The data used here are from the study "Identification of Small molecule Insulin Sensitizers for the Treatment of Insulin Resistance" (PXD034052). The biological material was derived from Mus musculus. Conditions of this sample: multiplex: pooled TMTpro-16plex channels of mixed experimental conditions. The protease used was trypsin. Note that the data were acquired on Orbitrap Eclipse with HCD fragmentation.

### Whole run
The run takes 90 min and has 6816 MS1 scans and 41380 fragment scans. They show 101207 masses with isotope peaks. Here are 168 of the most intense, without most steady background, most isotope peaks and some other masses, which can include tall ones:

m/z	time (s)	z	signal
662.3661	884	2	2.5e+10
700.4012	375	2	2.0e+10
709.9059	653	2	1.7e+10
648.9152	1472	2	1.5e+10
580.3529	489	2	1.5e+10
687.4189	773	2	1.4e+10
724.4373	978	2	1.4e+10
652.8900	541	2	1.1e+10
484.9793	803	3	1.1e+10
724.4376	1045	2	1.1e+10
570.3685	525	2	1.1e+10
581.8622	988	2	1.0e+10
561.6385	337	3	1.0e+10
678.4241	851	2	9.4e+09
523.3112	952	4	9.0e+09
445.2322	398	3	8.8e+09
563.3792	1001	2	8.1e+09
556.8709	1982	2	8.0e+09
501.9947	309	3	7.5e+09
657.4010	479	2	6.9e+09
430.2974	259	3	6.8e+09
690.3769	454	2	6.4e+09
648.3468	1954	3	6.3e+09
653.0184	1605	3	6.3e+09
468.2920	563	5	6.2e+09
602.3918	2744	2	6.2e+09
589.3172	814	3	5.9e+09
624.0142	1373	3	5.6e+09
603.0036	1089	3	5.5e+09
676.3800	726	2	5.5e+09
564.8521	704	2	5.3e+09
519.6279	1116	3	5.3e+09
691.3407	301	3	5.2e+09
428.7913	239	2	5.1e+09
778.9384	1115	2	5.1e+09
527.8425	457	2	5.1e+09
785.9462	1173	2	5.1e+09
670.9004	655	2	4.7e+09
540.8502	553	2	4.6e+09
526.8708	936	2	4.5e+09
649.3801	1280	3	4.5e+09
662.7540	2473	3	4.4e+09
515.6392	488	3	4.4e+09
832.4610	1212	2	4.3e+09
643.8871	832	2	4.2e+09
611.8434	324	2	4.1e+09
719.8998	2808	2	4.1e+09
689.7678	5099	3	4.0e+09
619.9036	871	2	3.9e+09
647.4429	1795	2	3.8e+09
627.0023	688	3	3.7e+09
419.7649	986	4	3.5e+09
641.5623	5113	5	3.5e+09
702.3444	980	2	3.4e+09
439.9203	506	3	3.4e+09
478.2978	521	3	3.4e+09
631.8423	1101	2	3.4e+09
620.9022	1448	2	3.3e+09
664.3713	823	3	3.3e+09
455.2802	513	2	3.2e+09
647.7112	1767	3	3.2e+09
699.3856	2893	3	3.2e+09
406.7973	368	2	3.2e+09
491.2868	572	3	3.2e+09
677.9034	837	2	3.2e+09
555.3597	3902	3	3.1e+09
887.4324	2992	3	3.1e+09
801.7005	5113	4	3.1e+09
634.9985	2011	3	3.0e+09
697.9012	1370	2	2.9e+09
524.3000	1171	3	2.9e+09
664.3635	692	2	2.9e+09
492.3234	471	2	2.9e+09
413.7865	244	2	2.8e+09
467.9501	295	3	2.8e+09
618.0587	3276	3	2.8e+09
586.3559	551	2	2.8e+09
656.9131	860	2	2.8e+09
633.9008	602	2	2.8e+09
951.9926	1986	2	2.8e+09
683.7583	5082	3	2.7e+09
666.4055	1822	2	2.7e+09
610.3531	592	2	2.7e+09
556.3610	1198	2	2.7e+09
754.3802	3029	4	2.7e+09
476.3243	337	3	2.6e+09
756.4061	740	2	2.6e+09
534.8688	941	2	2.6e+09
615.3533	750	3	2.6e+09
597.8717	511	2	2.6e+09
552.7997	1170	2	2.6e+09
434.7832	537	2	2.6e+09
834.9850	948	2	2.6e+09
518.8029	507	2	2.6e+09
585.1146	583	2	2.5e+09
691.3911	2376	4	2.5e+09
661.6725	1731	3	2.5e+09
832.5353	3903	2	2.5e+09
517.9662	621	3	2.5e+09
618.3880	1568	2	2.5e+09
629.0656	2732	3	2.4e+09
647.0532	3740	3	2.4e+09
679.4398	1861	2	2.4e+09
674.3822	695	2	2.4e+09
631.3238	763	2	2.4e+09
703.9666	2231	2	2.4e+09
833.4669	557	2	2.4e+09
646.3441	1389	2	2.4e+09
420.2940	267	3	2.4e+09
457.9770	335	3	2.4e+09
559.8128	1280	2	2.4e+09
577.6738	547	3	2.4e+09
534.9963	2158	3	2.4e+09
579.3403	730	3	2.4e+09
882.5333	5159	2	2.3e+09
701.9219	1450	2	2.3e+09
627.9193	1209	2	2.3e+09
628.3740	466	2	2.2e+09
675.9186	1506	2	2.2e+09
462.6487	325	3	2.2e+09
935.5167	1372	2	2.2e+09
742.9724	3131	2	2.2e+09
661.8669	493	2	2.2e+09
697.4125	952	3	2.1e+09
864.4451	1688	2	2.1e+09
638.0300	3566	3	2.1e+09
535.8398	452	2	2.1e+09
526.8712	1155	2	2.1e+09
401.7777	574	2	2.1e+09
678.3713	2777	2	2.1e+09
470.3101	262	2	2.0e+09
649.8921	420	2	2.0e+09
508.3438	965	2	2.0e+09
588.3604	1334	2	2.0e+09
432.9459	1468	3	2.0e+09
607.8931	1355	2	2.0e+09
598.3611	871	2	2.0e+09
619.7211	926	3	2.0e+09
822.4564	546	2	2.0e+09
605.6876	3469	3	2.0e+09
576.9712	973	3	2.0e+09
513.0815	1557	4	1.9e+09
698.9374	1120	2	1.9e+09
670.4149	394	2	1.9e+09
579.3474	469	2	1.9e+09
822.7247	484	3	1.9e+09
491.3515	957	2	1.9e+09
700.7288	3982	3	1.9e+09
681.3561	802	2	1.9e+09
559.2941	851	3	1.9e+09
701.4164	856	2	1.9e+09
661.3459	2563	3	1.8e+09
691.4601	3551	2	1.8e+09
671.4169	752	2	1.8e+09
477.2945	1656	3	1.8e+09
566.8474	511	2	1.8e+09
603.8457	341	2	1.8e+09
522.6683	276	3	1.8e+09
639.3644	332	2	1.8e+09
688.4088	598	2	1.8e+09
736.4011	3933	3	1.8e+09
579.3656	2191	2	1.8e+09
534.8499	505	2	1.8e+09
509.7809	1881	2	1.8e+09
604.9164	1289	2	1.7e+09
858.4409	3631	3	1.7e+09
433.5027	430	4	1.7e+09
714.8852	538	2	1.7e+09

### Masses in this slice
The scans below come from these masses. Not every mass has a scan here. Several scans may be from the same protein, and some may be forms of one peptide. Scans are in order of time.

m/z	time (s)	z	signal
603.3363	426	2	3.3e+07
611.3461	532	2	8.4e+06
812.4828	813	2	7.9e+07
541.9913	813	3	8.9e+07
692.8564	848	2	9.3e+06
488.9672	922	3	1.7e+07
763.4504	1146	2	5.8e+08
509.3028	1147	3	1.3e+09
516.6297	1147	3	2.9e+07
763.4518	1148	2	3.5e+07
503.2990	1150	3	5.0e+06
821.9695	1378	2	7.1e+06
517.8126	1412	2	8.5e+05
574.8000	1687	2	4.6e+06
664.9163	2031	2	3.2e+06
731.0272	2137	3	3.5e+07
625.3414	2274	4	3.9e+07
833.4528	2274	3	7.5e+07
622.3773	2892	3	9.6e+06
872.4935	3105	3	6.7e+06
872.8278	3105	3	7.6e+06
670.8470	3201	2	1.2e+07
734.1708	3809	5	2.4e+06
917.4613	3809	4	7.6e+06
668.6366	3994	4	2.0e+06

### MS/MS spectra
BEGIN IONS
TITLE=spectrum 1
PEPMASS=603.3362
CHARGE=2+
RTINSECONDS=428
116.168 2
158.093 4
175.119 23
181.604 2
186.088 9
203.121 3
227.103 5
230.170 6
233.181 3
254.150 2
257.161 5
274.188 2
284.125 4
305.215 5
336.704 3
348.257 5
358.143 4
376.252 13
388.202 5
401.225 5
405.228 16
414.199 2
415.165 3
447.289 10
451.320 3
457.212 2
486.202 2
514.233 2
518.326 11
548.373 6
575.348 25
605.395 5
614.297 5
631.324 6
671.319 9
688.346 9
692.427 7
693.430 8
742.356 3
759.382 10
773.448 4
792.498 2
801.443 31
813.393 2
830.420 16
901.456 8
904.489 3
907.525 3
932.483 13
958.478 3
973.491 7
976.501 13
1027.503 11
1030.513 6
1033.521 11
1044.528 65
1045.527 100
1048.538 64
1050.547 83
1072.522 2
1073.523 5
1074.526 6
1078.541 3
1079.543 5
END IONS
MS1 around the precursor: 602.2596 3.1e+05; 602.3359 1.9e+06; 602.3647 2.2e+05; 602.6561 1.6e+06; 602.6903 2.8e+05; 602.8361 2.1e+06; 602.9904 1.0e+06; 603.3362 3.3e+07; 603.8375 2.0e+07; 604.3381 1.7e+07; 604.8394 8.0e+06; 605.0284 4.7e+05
Interpreted peaks: y1-NH3 (158.093), y1 (175.119), y2-NH3 (257.161), y2 (274.188), internal GPE (284.125), whole tag (305.215), a1 (348.257), internal PEM (358.143), b1 (376.252), y3-NH3 (388.202), y3 (405.228), internal GPEM (415.165), b2 (447.289), internal PEMV (457.212), b3 (518.326), b4 (575.348), y5-NH3 (614.297), y5 (631.324), y6-NH3 (671.319), y6 (688.346), y7-NH3 (742.356), y7 (759.382), a6 (773.448), b6 (801.443), y8-NH3 (813.393), y8 (830.420), a7 (904.489), b7 (932.483)
Best match: [TMTpro]-AAAGPEMVR (confidence 0.99)

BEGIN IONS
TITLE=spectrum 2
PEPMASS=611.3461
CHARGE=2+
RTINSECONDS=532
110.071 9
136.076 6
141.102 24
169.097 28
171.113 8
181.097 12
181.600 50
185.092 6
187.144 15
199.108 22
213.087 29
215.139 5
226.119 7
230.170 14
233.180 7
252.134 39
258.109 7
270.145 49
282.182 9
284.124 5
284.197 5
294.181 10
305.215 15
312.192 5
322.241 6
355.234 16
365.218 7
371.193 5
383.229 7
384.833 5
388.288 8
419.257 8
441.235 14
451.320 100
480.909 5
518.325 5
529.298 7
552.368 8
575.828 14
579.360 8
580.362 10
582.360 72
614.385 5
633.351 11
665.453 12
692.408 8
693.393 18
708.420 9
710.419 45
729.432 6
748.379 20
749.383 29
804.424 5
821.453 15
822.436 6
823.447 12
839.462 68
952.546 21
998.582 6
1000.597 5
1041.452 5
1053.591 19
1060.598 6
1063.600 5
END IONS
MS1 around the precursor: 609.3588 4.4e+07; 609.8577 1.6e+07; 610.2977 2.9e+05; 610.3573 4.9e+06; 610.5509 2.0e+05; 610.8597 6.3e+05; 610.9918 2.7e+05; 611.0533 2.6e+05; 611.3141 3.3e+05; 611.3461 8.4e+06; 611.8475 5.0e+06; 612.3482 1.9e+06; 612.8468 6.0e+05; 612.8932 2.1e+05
Interpreted peaks: a2 (141.102), b2 (169.097), internal PT-CO (171.113), internal PT-H2O (181.097), internal TI-CO (187.144), internal PT (199.108), internal TI (215.139), b3-H2O (252.134), internal EQ (258.109), b3 (270.145), internal PTI-H2O (294.181), whole tag (305.215), internal PTI (312.192), a4 (355.234), b4-H2O (365.218), internal IEQ (371.193), b4 (383.229), internal PTIE (441.235), y1 (451.320), y7++ (575.828), y2 (582.360), y3-H2O (692.408), y3-NH3 (693.393), y3 (710.419), y4-H2O (821.453), y4-NH3 (822.436), y4 (839.462), y5 (952.546), y6 (1053.591)
Best match: APTIEQMK[TMTpro] (confidence 0.99)

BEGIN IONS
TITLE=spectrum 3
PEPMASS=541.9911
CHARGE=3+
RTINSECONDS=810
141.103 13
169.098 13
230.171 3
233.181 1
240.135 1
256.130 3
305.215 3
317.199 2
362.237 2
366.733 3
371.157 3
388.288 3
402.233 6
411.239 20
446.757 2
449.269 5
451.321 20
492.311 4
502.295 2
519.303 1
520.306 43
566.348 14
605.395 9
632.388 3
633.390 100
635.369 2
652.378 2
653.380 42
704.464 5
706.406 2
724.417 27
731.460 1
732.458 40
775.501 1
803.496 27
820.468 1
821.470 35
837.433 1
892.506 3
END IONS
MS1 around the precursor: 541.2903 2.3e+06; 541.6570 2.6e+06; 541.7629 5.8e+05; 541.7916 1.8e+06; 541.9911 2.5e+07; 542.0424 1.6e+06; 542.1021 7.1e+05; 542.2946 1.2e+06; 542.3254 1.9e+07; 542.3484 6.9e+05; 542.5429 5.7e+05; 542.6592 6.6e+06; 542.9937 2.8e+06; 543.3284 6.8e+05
Interpreted peaks: internal AP-CO (141.103), internal AP (169.098), internal APA (240.135), internal PAS (256.130), whole tag (305.215), b1 (362.237), internal PASD (371.157), y5-H2O++ (402.233), y5++ (411.239), y6++ (446.757), b2 (449.269), y1 (451.321), a3 (492.311), b3-H2O (502.295), b3 (520.306), y2 (566.348), a4 (605.395), b4 (633.390), y3-H2O (635.369), y3 (653.380), a5 (704.464), y4-H2O (706.406), y4 (724.417), b5 (732.458), a6 (775.501), b6 (803.496), y5 (821.470), y6 (892.506)
Best match: [TMTpro]-GSALVAPASDK[TMTpro] (confidence 0.99)

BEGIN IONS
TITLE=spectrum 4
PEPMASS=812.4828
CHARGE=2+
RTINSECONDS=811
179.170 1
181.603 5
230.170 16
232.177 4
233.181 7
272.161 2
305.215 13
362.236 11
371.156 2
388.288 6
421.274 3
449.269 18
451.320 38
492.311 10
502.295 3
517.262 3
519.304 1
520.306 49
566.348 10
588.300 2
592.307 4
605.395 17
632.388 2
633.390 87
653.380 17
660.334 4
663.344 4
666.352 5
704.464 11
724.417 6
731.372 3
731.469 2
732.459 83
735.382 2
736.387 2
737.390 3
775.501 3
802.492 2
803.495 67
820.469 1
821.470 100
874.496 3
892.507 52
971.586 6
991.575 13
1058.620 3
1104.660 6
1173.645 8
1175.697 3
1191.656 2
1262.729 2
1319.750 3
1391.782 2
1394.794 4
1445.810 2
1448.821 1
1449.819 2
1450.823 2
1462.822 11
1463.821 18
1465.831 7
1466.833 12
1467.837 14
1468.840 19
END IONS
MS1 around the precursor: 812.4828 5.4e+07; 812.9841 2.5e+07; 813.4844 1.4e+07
Same neutral mass as scan 3, at another charge and at about the same time. The peaks in common include scan 3's b5, b6, y1, y2, y3, y4, y5 and y6.
Interpreted peaks: internal SAL (272.161), whole tag (305.215), b1 (362.236), internal PASD (371.156), a2 (421.274), b2 (449.269), y1 (451.320), a3 (492.311), b3-H2O (502.295), b3 (520.306), y2 (566.348), a4 (605.395), b4 (633.390), y3 (653.380), a5 (704.464), y4 (724.417), b5 (732.459), a6 (775.501), b6 (803.495), y5 (821.470), y6-H2O (874.496), y6 (892.507), b8 (971.586), y7 (991.575), b9 (1058.620), y8 (1104.660), b10 (1173.645), y9 (1175.697), y10 (1262.729)
Best match: [TMTpro]-GSALVAPASDK[TMTpro] (confidence 0.99)

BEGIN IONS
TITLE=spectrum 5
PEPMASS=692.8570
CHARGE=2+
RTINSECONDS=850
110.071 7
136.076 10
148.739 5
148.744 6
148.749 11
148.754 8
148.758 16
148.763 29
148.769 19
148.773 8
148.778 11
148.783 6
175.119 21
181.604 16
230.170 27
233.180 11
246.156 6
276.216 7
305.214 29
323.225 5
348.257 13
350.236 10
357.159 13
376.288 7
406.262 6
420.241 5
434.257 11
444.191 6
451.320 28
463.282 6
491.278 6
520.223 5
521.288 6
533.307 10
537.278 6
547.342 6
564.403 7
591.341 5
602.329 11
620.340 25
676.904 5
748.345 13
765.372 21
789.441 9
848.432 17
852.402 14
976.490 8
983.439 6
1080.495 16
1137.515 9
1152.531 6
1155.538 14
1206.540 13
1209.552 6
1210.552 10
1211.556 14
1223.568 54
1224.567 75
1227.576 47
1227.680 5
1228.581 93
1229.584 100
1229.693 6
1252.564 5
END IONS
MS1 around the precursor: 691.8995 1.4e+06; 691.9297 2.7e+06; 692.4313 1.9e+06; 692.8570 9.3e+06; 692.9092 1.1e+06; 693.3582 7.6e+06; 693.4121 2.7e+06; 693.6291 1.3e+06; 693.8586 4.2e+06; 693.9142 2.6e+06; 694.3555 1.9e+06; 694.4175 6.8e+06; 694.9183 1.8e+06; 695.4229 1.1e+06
Interpreted peaks: Imm-Y (136.076), y1 (175.119), y2 (246.156), whole tag (305.214), b2 (533.307), y4 (537.278), b3-H2O (602.329), b3 (620.340), y6-NH3 (748.345), y6 (765.372), b5 (848.432), y7 (852.402), b6 (976.490), y8 (983.439)
Best match: [TMTpro]-PMSPMQYAR (confidence 0.99)

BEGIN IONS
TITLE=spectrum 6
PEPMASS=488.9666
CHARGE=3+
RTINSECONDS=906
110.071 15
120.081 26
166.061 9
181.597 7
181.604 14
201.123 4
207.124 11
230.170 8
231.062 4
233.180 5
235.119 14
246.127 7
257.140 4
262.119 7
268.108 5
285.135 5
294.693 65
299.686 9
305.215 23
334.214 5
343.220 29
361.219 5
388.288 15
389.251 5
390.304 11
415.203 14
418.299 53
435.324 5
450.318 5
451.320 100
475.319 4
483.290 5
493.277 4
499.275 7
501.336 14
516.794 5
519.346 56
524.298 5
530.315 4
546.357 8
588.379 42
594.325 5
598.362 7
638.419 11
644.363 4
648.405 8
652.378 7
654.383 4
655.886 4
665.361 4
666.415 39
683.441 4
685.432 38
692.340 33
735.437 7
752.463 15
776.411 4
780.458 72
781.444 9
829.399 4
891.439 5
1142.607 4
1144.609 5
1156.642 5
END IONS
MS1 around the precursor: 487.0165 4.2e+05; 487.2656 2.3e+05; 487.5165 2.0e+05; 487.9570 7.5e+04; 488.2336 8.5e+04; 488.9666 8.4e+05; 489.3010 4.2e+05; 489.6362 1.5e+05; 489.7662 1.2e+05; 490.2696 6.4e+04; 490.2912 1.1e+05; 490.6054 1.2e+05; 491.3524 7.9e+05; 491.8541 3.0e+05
Interpreted peaks: Imm-H (110.071), Imm-F (120.081), internal PH-CO (207.124), internal PH (235.119), internal FN (262.119), y2++ (294.693), whole tag (305.215), y3++ (343.220), a1 (390.304), b1 (418.299), y1 (451.320), parent-NH3+++ (483.290), b6-NH3++ (499.275), b2-H2O (501.336), b2 (519.346), y6++ (524.298), y2 (588.379), a3 (638.419), b3-H2O (648.405), b3 (666.415), y3 (685.432), a4 (752.463), b4 (780.458)
Best match: [TMTpro]-LTFNPHK[TMTpro] (confidence 0.99)

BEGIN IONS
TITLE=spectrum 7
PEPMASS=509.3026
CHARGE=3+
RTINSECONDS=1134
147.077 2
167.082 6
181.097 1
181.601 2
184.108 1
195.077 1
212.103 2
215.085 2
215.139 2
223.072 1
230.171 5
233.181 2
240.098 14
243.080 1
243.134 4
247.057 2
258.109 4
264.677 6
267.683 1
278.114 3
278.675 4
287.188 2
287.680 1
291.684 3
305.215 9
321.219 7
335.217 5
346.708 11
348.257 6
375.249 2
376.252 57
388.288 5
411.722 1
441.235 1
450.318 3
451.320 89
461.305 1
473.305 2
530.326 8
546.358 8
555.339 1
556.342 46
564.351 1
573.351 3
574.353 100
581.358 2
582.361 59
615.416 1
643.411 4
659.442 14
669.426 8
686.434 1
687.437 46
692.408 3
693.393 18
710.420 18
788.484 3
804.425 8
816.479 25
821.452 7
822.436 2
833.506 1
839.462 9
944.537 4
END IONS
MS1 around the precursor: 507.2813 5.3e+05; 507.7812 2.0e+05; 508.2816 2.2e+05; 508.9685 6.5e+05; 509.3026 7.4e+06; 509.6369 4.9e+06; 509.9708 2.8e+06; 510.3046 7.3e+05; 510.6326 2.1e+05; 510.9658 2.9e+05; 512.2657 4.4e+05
Compared with scan 2, the neutral mass is about 304.21 Da heavier. Shared peaks include scan 2's y1, y2, y3 and y4. Moved by the same mass: scan 2's b2 to 473.305, b3 to 574.353, b4 to 687.437.
Interpreted peaks: internal TI (215.139), internal EQ-H2O (240.098), internal IE (243.134), internal EQ (258.109), y2++ (291.684), whole tag (305.215), a1 (348.257), b1 (376.252), y4-NH3++ (411.722), internal PTIE (441.235), y1 (451.320), b2 (473.305), a3 (546.358), b3-H2O (556.342), y2-H2O (564.351), b3 (574.353), y2 (582.361), a4 (659.442), b4-H2O (669.426), b4 (687.437), y3-H2O (692.408), y3-NH3 (693.393), y3 (710.420), a5 (788.484), b5 (816.479), y4-H2O (821.452), y4-NH3 (822.436), y4 (839.462), b6 (944.537)
Best match: [TMTpro]-APTIEQMK[TMTpro] (confidence 0.99)

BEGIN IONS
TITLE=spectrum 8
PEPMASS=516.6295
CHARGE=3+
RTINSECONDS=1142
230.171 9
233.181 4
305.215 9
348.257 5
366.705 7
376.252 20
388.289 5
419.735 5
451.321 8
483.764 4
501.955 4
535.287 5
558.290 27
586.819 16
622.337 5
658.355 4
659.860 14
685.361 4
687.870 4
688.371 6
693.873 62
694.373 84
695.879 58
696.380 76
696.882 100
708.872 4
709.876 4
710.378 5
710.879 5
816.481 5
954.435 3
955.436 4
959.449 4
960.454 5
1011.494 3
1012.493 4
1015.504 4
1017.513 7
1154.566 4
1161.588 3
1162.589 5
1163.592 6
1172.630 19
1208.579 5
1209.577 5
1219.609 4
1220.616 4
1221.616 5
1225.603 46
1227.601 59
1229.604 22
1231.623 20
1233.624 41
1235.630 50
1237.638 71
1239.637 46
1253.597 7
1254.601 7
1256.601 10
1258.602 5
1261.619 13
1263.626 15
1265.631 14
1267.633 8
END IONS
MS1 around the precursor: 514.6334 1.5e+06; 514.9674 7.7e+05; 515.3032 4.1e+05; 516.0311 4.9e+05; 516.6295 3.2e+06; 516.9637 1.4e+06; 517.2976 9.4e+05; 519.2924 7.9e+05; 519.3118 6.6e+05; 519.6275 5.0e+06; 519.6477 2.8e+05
Interpreted peaks: no ion series assigned
Best match: no reliable match

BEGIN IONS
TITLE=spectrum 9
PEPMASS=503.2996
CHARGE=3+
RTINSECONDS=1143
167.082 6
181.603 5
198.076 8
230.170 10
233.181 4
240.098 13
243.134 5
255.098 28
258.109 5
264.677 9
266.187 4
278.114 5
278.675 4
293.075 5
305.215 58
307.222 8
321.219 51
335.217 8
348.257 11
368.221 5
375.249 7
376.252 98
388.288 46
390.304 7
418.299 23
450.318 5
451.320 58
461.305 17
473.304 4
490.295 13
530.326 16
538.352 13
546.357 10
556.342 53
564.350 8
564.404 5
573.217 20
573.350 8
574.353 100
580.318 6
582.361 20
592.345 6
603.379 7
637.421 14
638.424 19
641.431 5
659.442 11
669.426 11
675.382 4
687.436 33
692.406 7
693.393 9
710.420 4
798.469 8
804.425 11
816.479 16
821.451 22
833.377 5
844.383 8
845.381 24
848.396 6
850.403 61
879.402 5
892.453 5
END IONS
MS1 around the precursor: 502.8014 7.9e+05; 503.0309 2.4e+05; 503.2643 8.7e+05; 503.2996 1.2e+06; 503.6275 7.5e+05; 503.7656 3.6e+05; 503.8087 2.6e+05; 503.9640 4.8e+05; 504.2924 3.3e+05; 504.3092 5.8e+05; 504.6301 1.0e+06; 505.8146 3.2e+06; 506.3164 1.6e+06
Interpreted peaks: no ion series assigned
Best match: no reliable match

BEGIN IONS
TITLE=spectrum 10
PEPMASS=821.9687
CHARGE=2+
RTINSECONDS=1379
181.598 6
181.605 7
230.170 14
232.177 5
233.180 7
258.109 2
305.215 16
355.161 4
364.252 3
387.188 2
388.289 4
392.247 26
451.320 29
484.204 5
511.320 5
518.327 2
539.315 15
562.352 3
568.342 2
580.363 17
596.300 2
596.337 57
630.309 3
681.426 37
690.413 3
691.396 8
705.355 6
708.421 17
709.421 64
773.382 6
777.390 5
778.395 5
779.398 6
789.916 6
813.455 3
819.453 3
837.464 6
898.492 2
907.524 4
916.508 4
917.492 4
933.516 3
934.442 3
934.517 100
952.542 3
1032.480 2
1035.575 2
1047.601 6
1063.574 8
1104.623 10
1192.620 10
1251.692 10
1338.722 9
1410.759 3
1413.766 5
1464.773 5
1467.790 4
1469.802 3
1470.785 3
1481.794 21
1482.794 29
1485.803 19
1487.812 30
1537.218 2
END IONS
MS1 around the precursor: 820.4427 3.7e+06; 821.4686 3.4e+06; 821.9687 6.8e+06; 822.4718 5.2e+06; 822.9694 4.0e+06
Interpreted peaks: internal EQ (258.109), whole tag (305.215), internal PEQ (355.161), a1 (364.252), b1 (392.247), y1 (451.320), internal PEQE (484.204), a2 (511.320), b2 (539.315), y2-H2O (562.352), a3 (568.342), y2 (580.363), b3 (596.337), a4 (681.426), y3-H2O (690.413), y3 (708.421), b4 (709.421), parent-NH3++ (813.455), y4-H2O (819.453), y4 (837.464), y5-H2O (916.508), y5 (934.517), a7 (1035.575), y6 (1047.601), b7 (1063.574), y7 (1104.623), b8 (1192.620), y8 (1251.692)
Best match: [TMTpro]-SFGLPEQEK[TMTpro] (confidence 0.99)

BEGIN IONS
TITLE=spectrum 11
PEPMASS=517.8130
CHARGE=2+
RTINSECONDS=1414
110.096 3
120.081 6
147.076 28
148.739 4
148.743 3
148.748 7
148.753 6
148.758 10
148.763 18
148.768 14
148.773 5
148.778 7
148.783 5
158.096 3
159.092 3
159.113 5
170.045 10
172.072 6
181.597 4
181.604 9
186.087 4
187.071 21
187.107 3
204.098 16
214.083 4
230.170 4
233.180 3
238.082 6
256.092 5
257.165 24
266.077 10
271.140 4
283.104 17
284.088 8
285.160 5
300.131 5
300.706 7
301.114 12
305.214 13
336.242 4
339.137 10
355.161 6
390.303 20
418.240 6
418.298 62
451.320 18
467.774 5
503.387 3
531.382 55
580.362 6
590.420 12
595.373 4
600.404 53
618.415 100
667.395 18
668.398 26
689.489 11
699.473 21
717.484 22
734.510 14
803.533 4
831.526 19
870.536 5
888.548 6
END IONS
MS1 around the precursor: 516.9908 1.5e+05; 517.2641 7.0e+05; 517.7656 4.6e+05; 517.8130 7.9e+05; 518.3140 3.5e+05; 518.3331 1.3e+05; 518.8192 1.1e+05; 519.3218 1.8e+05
Interpreted peaks: y1 (147.076), internal SV-CO (159.113), internal NG (172.072), y2-H2O (186.087), y2-NH3 (187.071), internal SV (187.107), y2 (204.098), internal VNG (271.140), y3-H2O (300.131), y3-NH3 (301.114), whole tag (305.214), a1 (390.303), b1 (418.298), a2 (503.387), b2 (531.382), a3 (590.420), b3-H2O (600.404), b3 (618.415), a4 (689.489), b4-H2O (699.473), b4 (717.484), a5 (803.533), b5 (831.526), b6-H2O (870.536), b6 (888.548)
Best match: [TMTpro]-ILSVNGQ (confidence 0.99)

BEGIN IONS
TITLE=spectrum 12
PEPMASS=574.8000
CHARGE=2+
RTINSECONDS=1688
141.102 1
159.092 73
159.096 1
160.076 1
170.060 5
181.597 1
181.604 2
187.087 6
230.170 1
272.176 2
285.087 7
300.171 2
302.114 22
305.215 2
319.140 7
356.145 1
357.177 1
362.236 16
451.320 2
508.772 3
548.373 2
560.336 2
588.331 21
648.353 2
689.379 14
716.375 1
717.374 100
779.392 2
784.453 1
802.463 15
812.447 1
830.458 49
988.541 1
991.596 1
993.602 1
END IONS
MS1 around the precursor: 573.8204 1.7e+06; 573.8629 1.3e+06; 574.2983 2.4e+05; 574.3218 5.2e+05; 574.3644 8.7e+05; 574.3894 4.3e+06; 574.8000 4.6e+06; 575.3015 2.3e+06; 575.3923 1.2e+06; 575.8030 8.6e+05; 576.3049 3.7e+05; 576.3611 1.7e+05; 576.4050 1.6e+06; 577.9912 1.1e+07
Interpreted peaks: Imm-W (159.092), internal LW-CO (272.176), internal LW (300.171), y2-NH3 (302.114), whole tag (305.215), y2 (319.140), internal PEE (356.145), b1 (362.236), a3 (560.336), b3 (588.331), a4 (689.379), b4 (717.374), a5 (802.463), b5-H2O (812.447), b5 (830.458)
Best match: [TMTpro]-GPEELWN (confidence 0.90)

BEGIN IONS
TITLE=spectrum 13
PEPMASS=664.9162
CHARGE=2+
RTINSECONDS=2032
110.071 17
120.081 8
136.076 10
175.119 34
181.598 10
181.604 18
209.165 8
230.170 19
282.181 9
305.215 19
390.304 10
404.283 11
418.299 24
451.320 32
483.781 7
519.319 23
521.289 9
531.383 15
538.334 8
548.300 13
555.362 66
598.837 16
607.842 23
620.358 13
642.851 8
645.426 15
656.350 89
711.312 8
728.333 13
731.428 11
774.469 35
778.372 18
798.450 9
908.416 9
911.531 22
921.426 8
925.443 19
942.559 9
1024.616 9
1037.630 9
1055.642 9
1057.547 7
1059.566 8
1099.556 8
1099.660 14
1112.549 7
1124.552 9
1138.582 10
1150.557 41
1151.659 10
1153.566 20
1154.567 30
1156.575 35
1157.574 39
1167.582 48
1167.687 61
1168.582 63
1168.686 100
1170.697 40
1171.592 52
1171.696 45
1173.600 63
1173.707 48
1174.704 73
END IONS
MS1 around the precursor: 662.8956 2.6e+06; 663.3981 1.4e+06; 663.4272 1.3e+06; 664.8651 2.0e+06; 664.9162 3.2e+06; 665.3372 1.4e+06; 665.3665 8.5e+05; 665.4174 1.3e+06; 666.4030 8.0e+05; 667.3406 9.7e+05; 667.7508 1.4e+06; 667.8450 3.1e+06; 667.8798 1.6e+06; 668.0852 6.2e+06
Interpreted peaks: y1 (175.119), whole tag (305.215), a1 (390.304), b1 (418.299), b2 (531.383), y5-NH3 (538.334), y5 (555.362), b3 (645.426), b4 (774.469), y7 (798.450), y8 (911.531), b6 (942.559), b7-H2O (1037.630), b7 (1055.642)
Best match: [TMTpro]-LLNEPALVR (confidence 0.99)

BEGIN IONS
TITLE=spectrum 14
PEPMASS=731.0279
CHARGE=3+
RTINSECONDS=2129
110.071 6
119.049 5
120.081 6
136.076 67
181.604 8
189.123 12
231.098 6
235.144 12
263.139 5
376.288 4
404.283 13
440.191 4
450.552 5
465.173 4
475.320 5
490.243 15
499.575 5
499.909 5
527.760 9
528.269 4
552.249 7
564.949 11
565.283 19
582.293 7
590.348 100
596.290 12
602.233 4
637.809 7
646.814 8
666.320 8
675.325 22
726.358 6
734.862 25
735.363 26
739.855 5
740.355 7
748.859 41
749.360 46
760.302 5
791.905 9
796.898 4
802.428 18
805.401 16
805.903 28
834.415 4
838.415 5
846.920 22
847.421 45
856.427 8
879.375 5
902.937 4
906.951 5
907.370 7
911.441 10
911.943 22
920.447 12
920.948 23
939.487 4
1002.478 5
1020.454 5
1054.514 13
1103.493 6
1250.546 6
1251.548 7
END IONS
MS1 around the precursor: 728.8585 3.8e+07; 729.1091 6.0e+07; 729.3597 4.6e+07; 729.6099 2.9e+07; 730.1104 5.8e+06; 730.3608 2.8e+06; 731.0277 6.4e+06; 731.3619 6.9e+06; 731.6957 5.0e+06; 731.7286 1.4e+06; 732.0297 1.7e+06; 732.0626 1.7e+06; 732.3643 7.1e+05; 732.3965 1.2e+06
Interpreted peaks: Imm-H (110.071), Imm-F (120.081), Imm-Y (136.076), y2 (189.123), internal TE (231.098), internal YV-CO (235.144), internal YV (263.139), a1 (376.288), b1 (404.283), internal DPDH (465.173), b2 (475.320), b7++ (527.760), b3 (590.348), b8++ (596.290), internal PDHDH (602.233), b9-H2O++ (637.809), b9++ (646.814), b10-H2O++ (666.320), b10++ (675.325), b11-H2O++ (739.855), b11-H2O++ M+1 (740.355), b11++ (748.859), b11++ M+1 (749.360), b5 (802.428), b12++ (805.401), b12++ M+1 (805.903), b13-H2O++ (846.920), b13-H2O++ M+1 (847.421), b14-H2O++ (911.441), b14++ (920.447), b14++ M+1 (920.948), b6 (939.487), b7 (1054.514)
Best match: [TMTpro]-VADPDHDHTGFLTEYVA (confidence 0.99)

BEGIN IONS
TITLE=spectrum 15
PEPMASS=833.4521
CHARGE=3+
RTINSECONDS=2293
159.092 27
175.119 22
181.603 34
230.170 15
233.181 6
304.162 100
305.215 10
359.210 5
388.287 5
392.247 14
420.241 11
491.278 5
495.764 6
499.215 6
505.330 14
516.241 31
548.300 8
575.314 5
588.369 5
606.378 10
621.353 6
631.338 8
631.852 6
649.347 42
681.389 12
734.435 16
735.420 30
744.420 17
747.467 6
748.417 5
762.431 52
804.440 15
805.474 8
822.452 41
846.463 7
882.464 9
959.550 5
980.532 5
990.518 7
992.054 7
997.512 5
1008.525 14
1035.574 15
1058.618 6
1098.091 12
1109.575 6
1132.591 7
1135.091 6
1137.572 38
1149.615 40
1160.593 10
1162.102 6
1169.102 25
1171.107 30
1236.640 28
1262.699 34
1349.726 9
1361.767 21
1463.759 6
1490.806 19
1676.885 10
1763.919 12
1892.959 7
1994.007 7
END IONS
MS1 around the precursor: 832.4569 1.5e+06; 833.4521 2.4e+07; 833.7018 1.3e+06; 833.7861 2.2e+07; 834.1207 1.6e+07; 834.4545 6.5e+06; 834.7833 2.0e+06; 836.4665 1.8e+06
Interpreted peaks: Imm-W (159.092), y1 (175.119), y2 (304.162), whole tag (305.215), b1 (392.247), y4-NH3 (499.215), b2 (505.330), y4 (516.241), y7++ (575.314), b3-H2O (588.369), b3 (606.378), y8++ (631.852), y9++ (681.389), b4 (735.420), internal INSK[TMTpro] (747.467), b5-H2O (804.440), b5 (822.452), y12++ (882.464), a6 (980.532), b6-H2O (990.518), b12++ (992.054), y14++ (997.512), b6 (1008.525), y6 (1035.574), b14++ (1098.091), a7 (1109.575), y7-NH3 (1132.591), b7 (1137.572), y7 (1149.615), b8 (1236.640), y8 (1262.699), b9 (1349.726), y9 (1361.767), b10 (1463.759), y10 (1490.806), y11 (1676.885), y12 (1763.919), y13 (1892.959), y14 (1994.007)
Best match: [TMTpro]-SLTESWEVINSK[TMTpro]PDER (confidence 0.99)

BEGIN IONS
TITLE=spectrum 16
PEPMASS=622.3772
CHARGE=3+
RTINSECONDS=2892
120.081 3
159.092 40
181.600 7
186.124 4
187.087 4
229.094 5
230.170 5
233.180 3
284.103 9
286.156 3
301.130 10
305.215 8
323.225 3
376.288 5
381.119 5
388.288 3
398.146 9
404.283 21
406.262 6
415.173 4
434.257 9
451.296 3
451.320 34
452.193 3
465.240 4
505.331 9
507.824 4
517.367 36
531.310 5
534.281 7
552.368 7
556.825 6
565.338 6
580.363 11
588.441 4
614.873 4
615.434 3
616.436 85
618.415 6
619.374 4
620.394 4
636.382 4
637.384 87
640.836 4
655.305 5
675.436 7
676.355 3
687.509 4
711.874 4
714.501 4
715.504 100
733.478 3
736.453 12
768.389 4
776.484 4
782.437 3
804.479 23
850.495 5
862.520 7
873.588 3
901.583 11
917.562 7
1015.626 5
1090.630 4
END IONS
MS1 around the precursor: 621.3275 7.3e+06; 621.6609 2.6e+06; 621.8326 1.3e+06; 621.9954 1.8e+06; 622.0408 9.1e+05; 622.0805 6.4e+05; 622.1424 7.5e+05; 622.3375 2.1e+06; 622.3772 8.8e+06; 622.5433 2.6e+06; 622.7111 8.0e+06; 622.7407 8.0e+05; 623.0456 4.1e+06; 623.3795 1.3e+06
Interpreted peaks: Imm-W (159.092), internal NN (229.094), internal VW (286.156), internal WN (301.130), whole tag (305.215), a1 (376.288), b1 (404.283), internal WNN (415.173), y1 (451.320), b2 (517.367), y2 (580.363), a3 (588.441), b3 (616.436), y3-H2O (619.374), y3 (637.384), a4 (687.509), b4 (715.504), y4 (736.453), y5 (850.495), a5 (873.588), b5 (901.583), b6 (1015.626)
Best match: [TMTpro]-VIVVWNNVGEK[TMTpro] (confidence 0.99)

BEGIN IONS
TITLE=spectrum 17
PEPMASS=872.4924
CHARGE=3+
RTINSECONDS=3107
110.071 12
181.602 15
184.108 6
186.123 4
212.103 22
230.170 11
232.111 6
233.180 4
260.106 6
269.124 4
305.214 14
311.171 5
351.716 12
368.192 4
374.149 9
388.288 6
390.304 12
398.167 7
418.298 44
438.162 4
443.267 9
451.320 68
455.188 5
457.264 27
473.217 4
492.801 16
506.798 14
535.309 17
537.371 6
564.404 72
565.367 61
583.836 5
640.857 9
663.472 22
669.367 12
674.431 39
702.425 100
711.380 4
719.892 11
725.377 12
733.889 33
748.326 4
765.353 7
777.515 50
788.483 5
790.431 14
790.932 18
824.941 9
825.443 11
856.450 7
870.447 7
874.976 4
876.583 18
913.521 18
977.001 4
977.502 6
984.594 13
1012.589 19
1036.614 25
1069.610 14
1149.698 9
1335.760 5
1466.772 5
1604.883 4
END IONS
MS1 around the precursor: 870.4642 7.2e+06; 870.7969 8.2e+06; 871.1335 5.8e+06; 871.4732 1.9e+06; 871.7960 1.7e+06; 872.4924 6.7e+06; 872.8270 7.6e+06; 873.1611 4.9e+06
Interpreted peaks: Imm-H (110.071), internal PN-CO (184.108), internal PN (212.103), internal C[Carbamidomethyl]V-CO (232.111), internal C[Carbamidomethyl]V (260.106), internal GPN (269.124), whole tag (305.214), internal PNV (311.171), b3++ (351.716), internal PNVG (368.192), internal C[Carbamidomethyl]VN (374.149), a1 (390.304), internal PNGE (398.167), b1 (418.298), y1 (451.320), b5++ (457.264), internal C[Carbamidomethyl]VNV (473.217), b6++ (506.798), b7++ (535.309), a2 (537.371), y2 (564.404), b2 (565.367), b8++ (583.836), b9++ (640.857), y3 (663.472), b10++ (669.367), a3 (674.431), b3 (702.425), b11-NH3++ (725.377), b11++ (733.889), y4 (777.515), b12++ (790.431), b12++ M+1 (790.932), b13++ (870.447), y5 (876.583), b5 (913.521), b15++ (977.001), b15++ M+1 (977.502), a6 (984.594), b6 (1012.589), y6 (1036.614), b7 (1069.610), y7 (1149.698), y9 (1335.760), b11 (1466.772)
Best match: [TMTpro]-IFHPNVGPNGEIC[Carbamidomethyl]VNVLK[TMTpro] (confidence 0.99)

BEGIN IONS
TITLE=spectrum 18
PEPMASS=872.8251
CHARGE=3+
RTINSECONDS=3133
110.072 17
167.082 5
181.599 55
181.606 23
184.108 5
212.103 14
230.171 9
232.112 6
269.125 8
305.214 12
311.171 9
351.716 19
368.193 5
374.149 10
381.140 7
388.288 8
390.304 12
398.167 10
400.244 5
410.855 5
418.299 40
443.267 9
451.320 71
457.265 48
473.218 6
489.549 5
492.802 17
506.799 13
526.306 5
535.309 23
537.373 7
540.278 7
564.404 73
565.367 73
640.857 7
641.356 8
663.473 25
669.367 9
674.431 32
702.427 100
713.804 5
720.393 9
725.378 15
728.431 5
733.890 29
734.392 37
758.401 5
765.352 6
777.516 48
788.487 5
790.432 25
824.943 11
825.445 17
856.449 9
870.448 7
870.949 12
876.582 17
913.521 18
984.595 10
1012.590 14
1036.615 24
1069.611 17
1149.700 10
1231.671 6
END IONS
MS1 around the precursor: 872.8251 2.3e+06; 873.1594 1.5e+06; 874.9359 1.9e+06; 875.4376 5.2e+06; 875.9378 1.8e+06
Interpreted peaks: Imm-H (110.072), internal PN-CO (184.108), internal PN (212.103), internal GPN (269.125), whole tag (305.214), internal PNV (311.171), b3++ (351.716), internal PNVG (368.193), internal C[Carbamidomethyl]VN (374.149), a1 (390.304), internal PNGE (398.167), b4++ (400.244), b1 (418.299), y1 (451.320), b5++ (457.265), internal C[Carbamidomethyl]VNV (473.218), b6++ (506.799), b7-H2O++ (526.306), b7++ (535.309), a2 (537.373), y2 (564.404), b2 (565.367), b9++ (640.857), b9++ M+1 (641.356), y3 (663.473), b10++ (669.367), a3 (674.431), b3 (702.427), b11-NH3++ (725.378), b11++ (733.890), b11++ M+1 (734.392), y4 (777.516), b12++ (790.432), b13++ (870.448), b13++ M+1 (870.949), y5 (876.582), b5 (913.521), a6 (984.595), b6 (1012.590), y6 (1036.615), b7 (1069.611), y7 (1149.700)
Best match: [TMTpro]-IFHPNVGPNGEIC[Carbamidomethyl]VNVLK[TMTpro] at M+1 (confidence 0.99)

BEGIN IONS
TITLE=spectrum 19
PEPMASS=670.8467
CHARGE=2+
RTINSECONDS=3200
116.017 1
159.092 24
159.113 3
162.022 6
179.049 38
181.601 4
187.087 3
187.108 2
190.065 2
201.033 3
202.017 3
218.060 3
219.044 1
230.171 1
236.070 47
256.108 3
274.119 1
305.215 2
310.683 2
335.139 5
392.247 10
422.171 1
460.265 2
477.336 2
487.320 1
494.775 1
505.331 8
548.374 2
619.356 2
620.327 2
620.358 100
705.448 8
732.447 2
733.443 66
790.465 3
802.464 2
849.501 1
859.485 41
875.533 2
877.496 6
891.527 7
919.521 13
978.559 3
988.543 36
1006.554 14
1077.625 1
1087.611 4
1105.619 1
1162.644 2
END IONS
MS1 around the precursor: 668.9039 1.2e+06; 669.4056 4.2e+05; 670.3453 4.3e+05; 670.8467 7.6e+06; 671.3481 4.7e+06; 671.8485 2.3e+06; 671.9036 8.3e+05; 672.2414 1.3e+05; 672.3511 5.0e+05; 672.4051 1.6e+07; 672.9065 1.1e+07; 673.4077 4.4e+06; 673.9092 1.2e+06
Interpreted peaks: Imm-W (159.092), internal SV-CO (159.113), y1 (179.049), internal SV (187.108), y2-H2O (218.060), y2 (236.070), internal WS-H2O (256.108), internal WS (274.119), whole tag (305.215), y3 (335.139), b1 (392.247), y4 (422.171), a2 (477.336), b2-H2O (487.320), b2 (505.331), b3 (620.358), a4 (705.448), b4 (733.443), a5 (891.527), b5 (919.521), a6 (978.559), b6-H2O (988.543), b6 (1006.554), a7 (1077.625), b7-H2O (1087.611), b7 (1105.619), b8 (1162.644)
Best match: [TMTpro]-SIDIWSVGC[Carbamidomethyl] (confidence 0.99)

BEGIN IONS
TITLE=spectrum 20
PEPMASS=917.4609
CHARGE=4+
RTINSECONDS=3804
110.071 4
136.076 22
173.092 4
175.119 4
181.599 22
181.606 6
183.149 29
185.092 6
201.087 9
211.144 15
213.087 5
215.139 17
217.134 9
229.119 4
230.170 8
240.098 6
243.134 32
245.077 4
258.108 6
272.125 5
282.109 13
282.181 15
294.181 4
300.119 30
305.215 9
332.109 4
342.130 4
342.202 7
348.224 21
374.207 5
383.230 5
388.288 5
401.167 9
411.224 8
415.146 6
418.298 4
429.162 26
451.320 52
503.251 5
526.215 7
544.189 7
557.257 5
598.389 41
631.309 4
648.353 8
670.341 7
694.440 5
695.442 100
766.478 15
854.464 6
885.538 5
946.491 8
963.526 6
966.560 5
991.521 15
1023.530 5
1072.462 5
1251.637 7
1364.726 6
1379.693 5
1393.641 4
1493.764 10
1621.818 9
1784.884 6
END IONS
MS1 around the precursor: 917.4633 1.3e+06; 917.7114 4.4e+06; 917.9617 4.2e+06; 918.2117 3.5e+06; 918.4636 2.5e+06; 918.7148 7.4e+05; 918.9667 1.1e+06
Interpreted peaks: Imm-H (110.071), Imm-Y (136.076), internal AE-CO (173.092), internal PI-CO (183.149), internal PS (185.092), internal AE (201.087), internal PI (211.144), internal DP (213.087), a2 (215.139), internal EV (229.119), internal EQ-H2O (240.098), b2 (243.134), internal DE (245.077), internal EQ (258.108), internal AEA (272.125), internal DPS-H2O (282.109), internal PIA (282.181), internal DPS (300.119), whole tag (305.215), internal SDE (332.109), internal DEP (342.130), b3 (342.202), y3++ (348.224), internal PYL (374.207), internal EPIA (411.224), internal DPSD (415.146), internal PSDE (429.162), y1 (451.320), internal PYLE (503.251), internal PSDEP (526.215), y2 (598.389), internal PYLEQ (631.309), b6 (670.341), y3 (695.442), y4 (766.478), b8 (854.464), a9 (963.526), y6 (966.560), b9 (991.521), b11 (1251.637), b12 (1364.726), b13 (1493.764), b14 (1621.818), b15 (1784.884)
Best match: IEVEQALAHPYLEQYYDPSDEPIAEAPFK[TMTpro] (confidence 0.99)

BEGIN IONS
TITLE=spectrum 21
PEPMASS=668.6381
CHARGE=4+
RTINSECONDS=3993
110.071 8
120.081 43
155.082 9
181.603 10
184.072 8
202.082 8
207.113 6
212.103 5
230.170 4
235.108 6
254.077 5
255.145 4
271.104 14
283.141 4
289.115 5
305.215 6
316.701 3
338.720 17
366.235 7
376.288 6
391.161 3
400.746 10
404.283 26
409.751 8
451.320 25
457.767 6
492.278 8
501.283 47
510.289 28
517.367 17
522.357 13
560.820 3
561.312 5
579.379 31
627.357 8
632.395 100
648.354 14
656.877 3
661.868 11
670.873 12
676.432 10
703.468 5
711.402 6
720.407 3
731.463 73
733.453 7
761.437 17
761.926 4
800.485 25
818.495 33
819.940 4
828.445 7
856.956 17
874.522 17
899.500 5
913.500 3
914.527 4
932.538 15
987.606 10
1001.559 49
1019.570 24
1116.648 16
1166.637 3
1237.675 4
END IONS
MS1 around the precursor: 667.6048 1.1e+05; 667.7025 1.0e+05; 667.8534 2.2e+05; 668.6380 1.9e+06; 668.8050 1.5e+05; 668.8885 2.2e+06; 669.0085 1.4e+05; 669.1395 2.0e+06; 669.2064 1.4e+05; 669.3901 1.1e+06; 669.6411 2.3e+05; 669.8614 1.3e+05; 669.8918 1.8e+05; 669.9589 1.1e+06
Interpreted peaks: Imm-H (110.071), internal GPG (212.103), internal GPGA (283.141), whole tag (305.215), y4++ (338.720), a1 (376.288), b1 (404.283), y1 (451.320), y2 (522.357), y3 (579.379), b8++ (627.357), b3 (648.354), b9-H2O++ (661.868), b9++ (670.873), y4 (676.432), b10-H2O++ (711.402), b10++ (720.407), y5 (733.453), b4 (761.437), b11-H2O++ (761.926), b12++ (828.445), b13++ (856.956), b5 (874.522), y15++ (899.500), b14++ (913.500), b6 (987.606), b7 (1116.648)
Best match: [TMTpro]-VEDIILEHSVTDGLLGPGAK[TMTpro] (confidence 0.99)

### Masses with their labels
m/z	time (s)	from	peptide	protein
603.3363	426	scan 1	[TMTpro]-AAAGPEMVR	Mapk1
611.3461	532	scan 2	APTIEQMK[TMTpro]	Mapk1
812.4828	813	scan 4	[TMTpro]-GSALVAPASDK[TMTpro]	Ggcx
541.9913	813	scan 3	[TMTpro]-GSALVAPASDK[TMTpro]	Ggcx
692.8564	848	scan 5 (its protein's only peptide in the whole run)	[TMTpro]-PMSPMQYAR	Ivns1abp (rests on one peptide)
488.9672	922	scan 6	[TMTpro]-LTFNPHK[TMTpro]	Mapk1 (or a close relative)
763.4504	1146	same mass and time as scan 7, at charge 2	[TMTpro]-APTIEQMK[TMTpro]	Mapk1
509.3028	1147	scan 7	[TMTpro]-APTIEQMK[TMTpro]	Mapk1
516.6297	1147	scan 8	unlabelled	-
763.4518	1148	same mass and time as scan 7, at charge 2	[TMTpro]-APTIEQMK[TMTpro]	Mapk1
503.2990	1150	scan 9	unlabelled	-
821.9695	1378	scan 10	[TMTpro]-SFGLPEQEK[TMTpro]	Tbc1d8b
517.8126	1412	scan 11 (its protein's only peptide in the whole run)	[TMTpro]-ILSVNGQ	Synj2bp (rests on one peptide)
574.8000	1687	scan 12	[TMTpro]-GPEELWN	Extl2
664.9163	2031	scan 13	[TMTpro]-LLNEPALVR	Tbc1d8b
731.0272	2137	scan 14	[TMTpro]-VADPDHDHTGFLTEYVA	Mapk1
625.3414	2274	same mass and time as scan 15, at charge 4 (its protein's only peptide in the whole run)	[TMTpro]-SLTESWEVINSK[TMTpro]PDER	Retreg1 (rests on one peptide)
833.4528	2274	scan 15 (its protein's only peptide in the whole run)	[TMTpro]-SLTESWEVINSK[TMTpro]PDER	Retreg1 (rests on one peptide)
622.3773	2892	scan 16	[TMTpro]-VIVVWNNVGEK[TMTpro]	Extl2
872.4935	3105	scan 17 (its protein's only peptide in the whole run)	[TMTpro]-IFHPNVGPNGEIC[Carbamidomethyl]VNVLK[TMTpro]	Ube2s (rests on one peptide)
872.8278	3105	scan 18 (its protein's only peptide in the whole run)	[TMTpro]-IFHPNVGPNGEIC[Carbamidomethyl]VNVLK[TMTpro] at M+1	Ube2s (rests on one peptide)
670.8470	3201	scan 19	[TMTpro]-SIDIWSVGC[Carbamidomethyl]	Mapk1 (or a close relative)
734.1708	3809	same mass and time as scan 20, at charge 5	IEVEQALAHPYLEQYYDPSDEPIAEAPFK[TMTpro]	Mapk1
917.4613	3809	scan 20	IEVEQALAHPYLEQYYDPSDEPIAEAPFK[TMTpro]	Mapk1
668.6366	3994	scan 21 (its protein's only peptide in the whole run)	[TMTpro]-VEDIILEHSVTDGLLGPGAK[TMTpro]	Tspan15 (rests on one peptide)

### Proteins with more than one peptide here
- Scans 1, 2, 6, 7, 14, 19 and 20: 6 peptides of Mitogen-activated protein kinase 1 (Mapk1, P63085). These scans cover residues 5-13, 90-97, 171-187, 206-214, 292-298 and 300-328 of its 358 residues. 2 of the peptides could also come from a close relative.
- Scans 10 and 13: 2 peptides of TBC1 domain family member 8B (Tbc1d8b, A3KGB4). These scans cover residues 150-158 and 1080-1088 of its 1114 residues.
- Scans 12 and 16: 2 peptides of Exostosin-like 2 (Extl2, Q9ES89). These scans cover residues 96-113 of its 330 residues.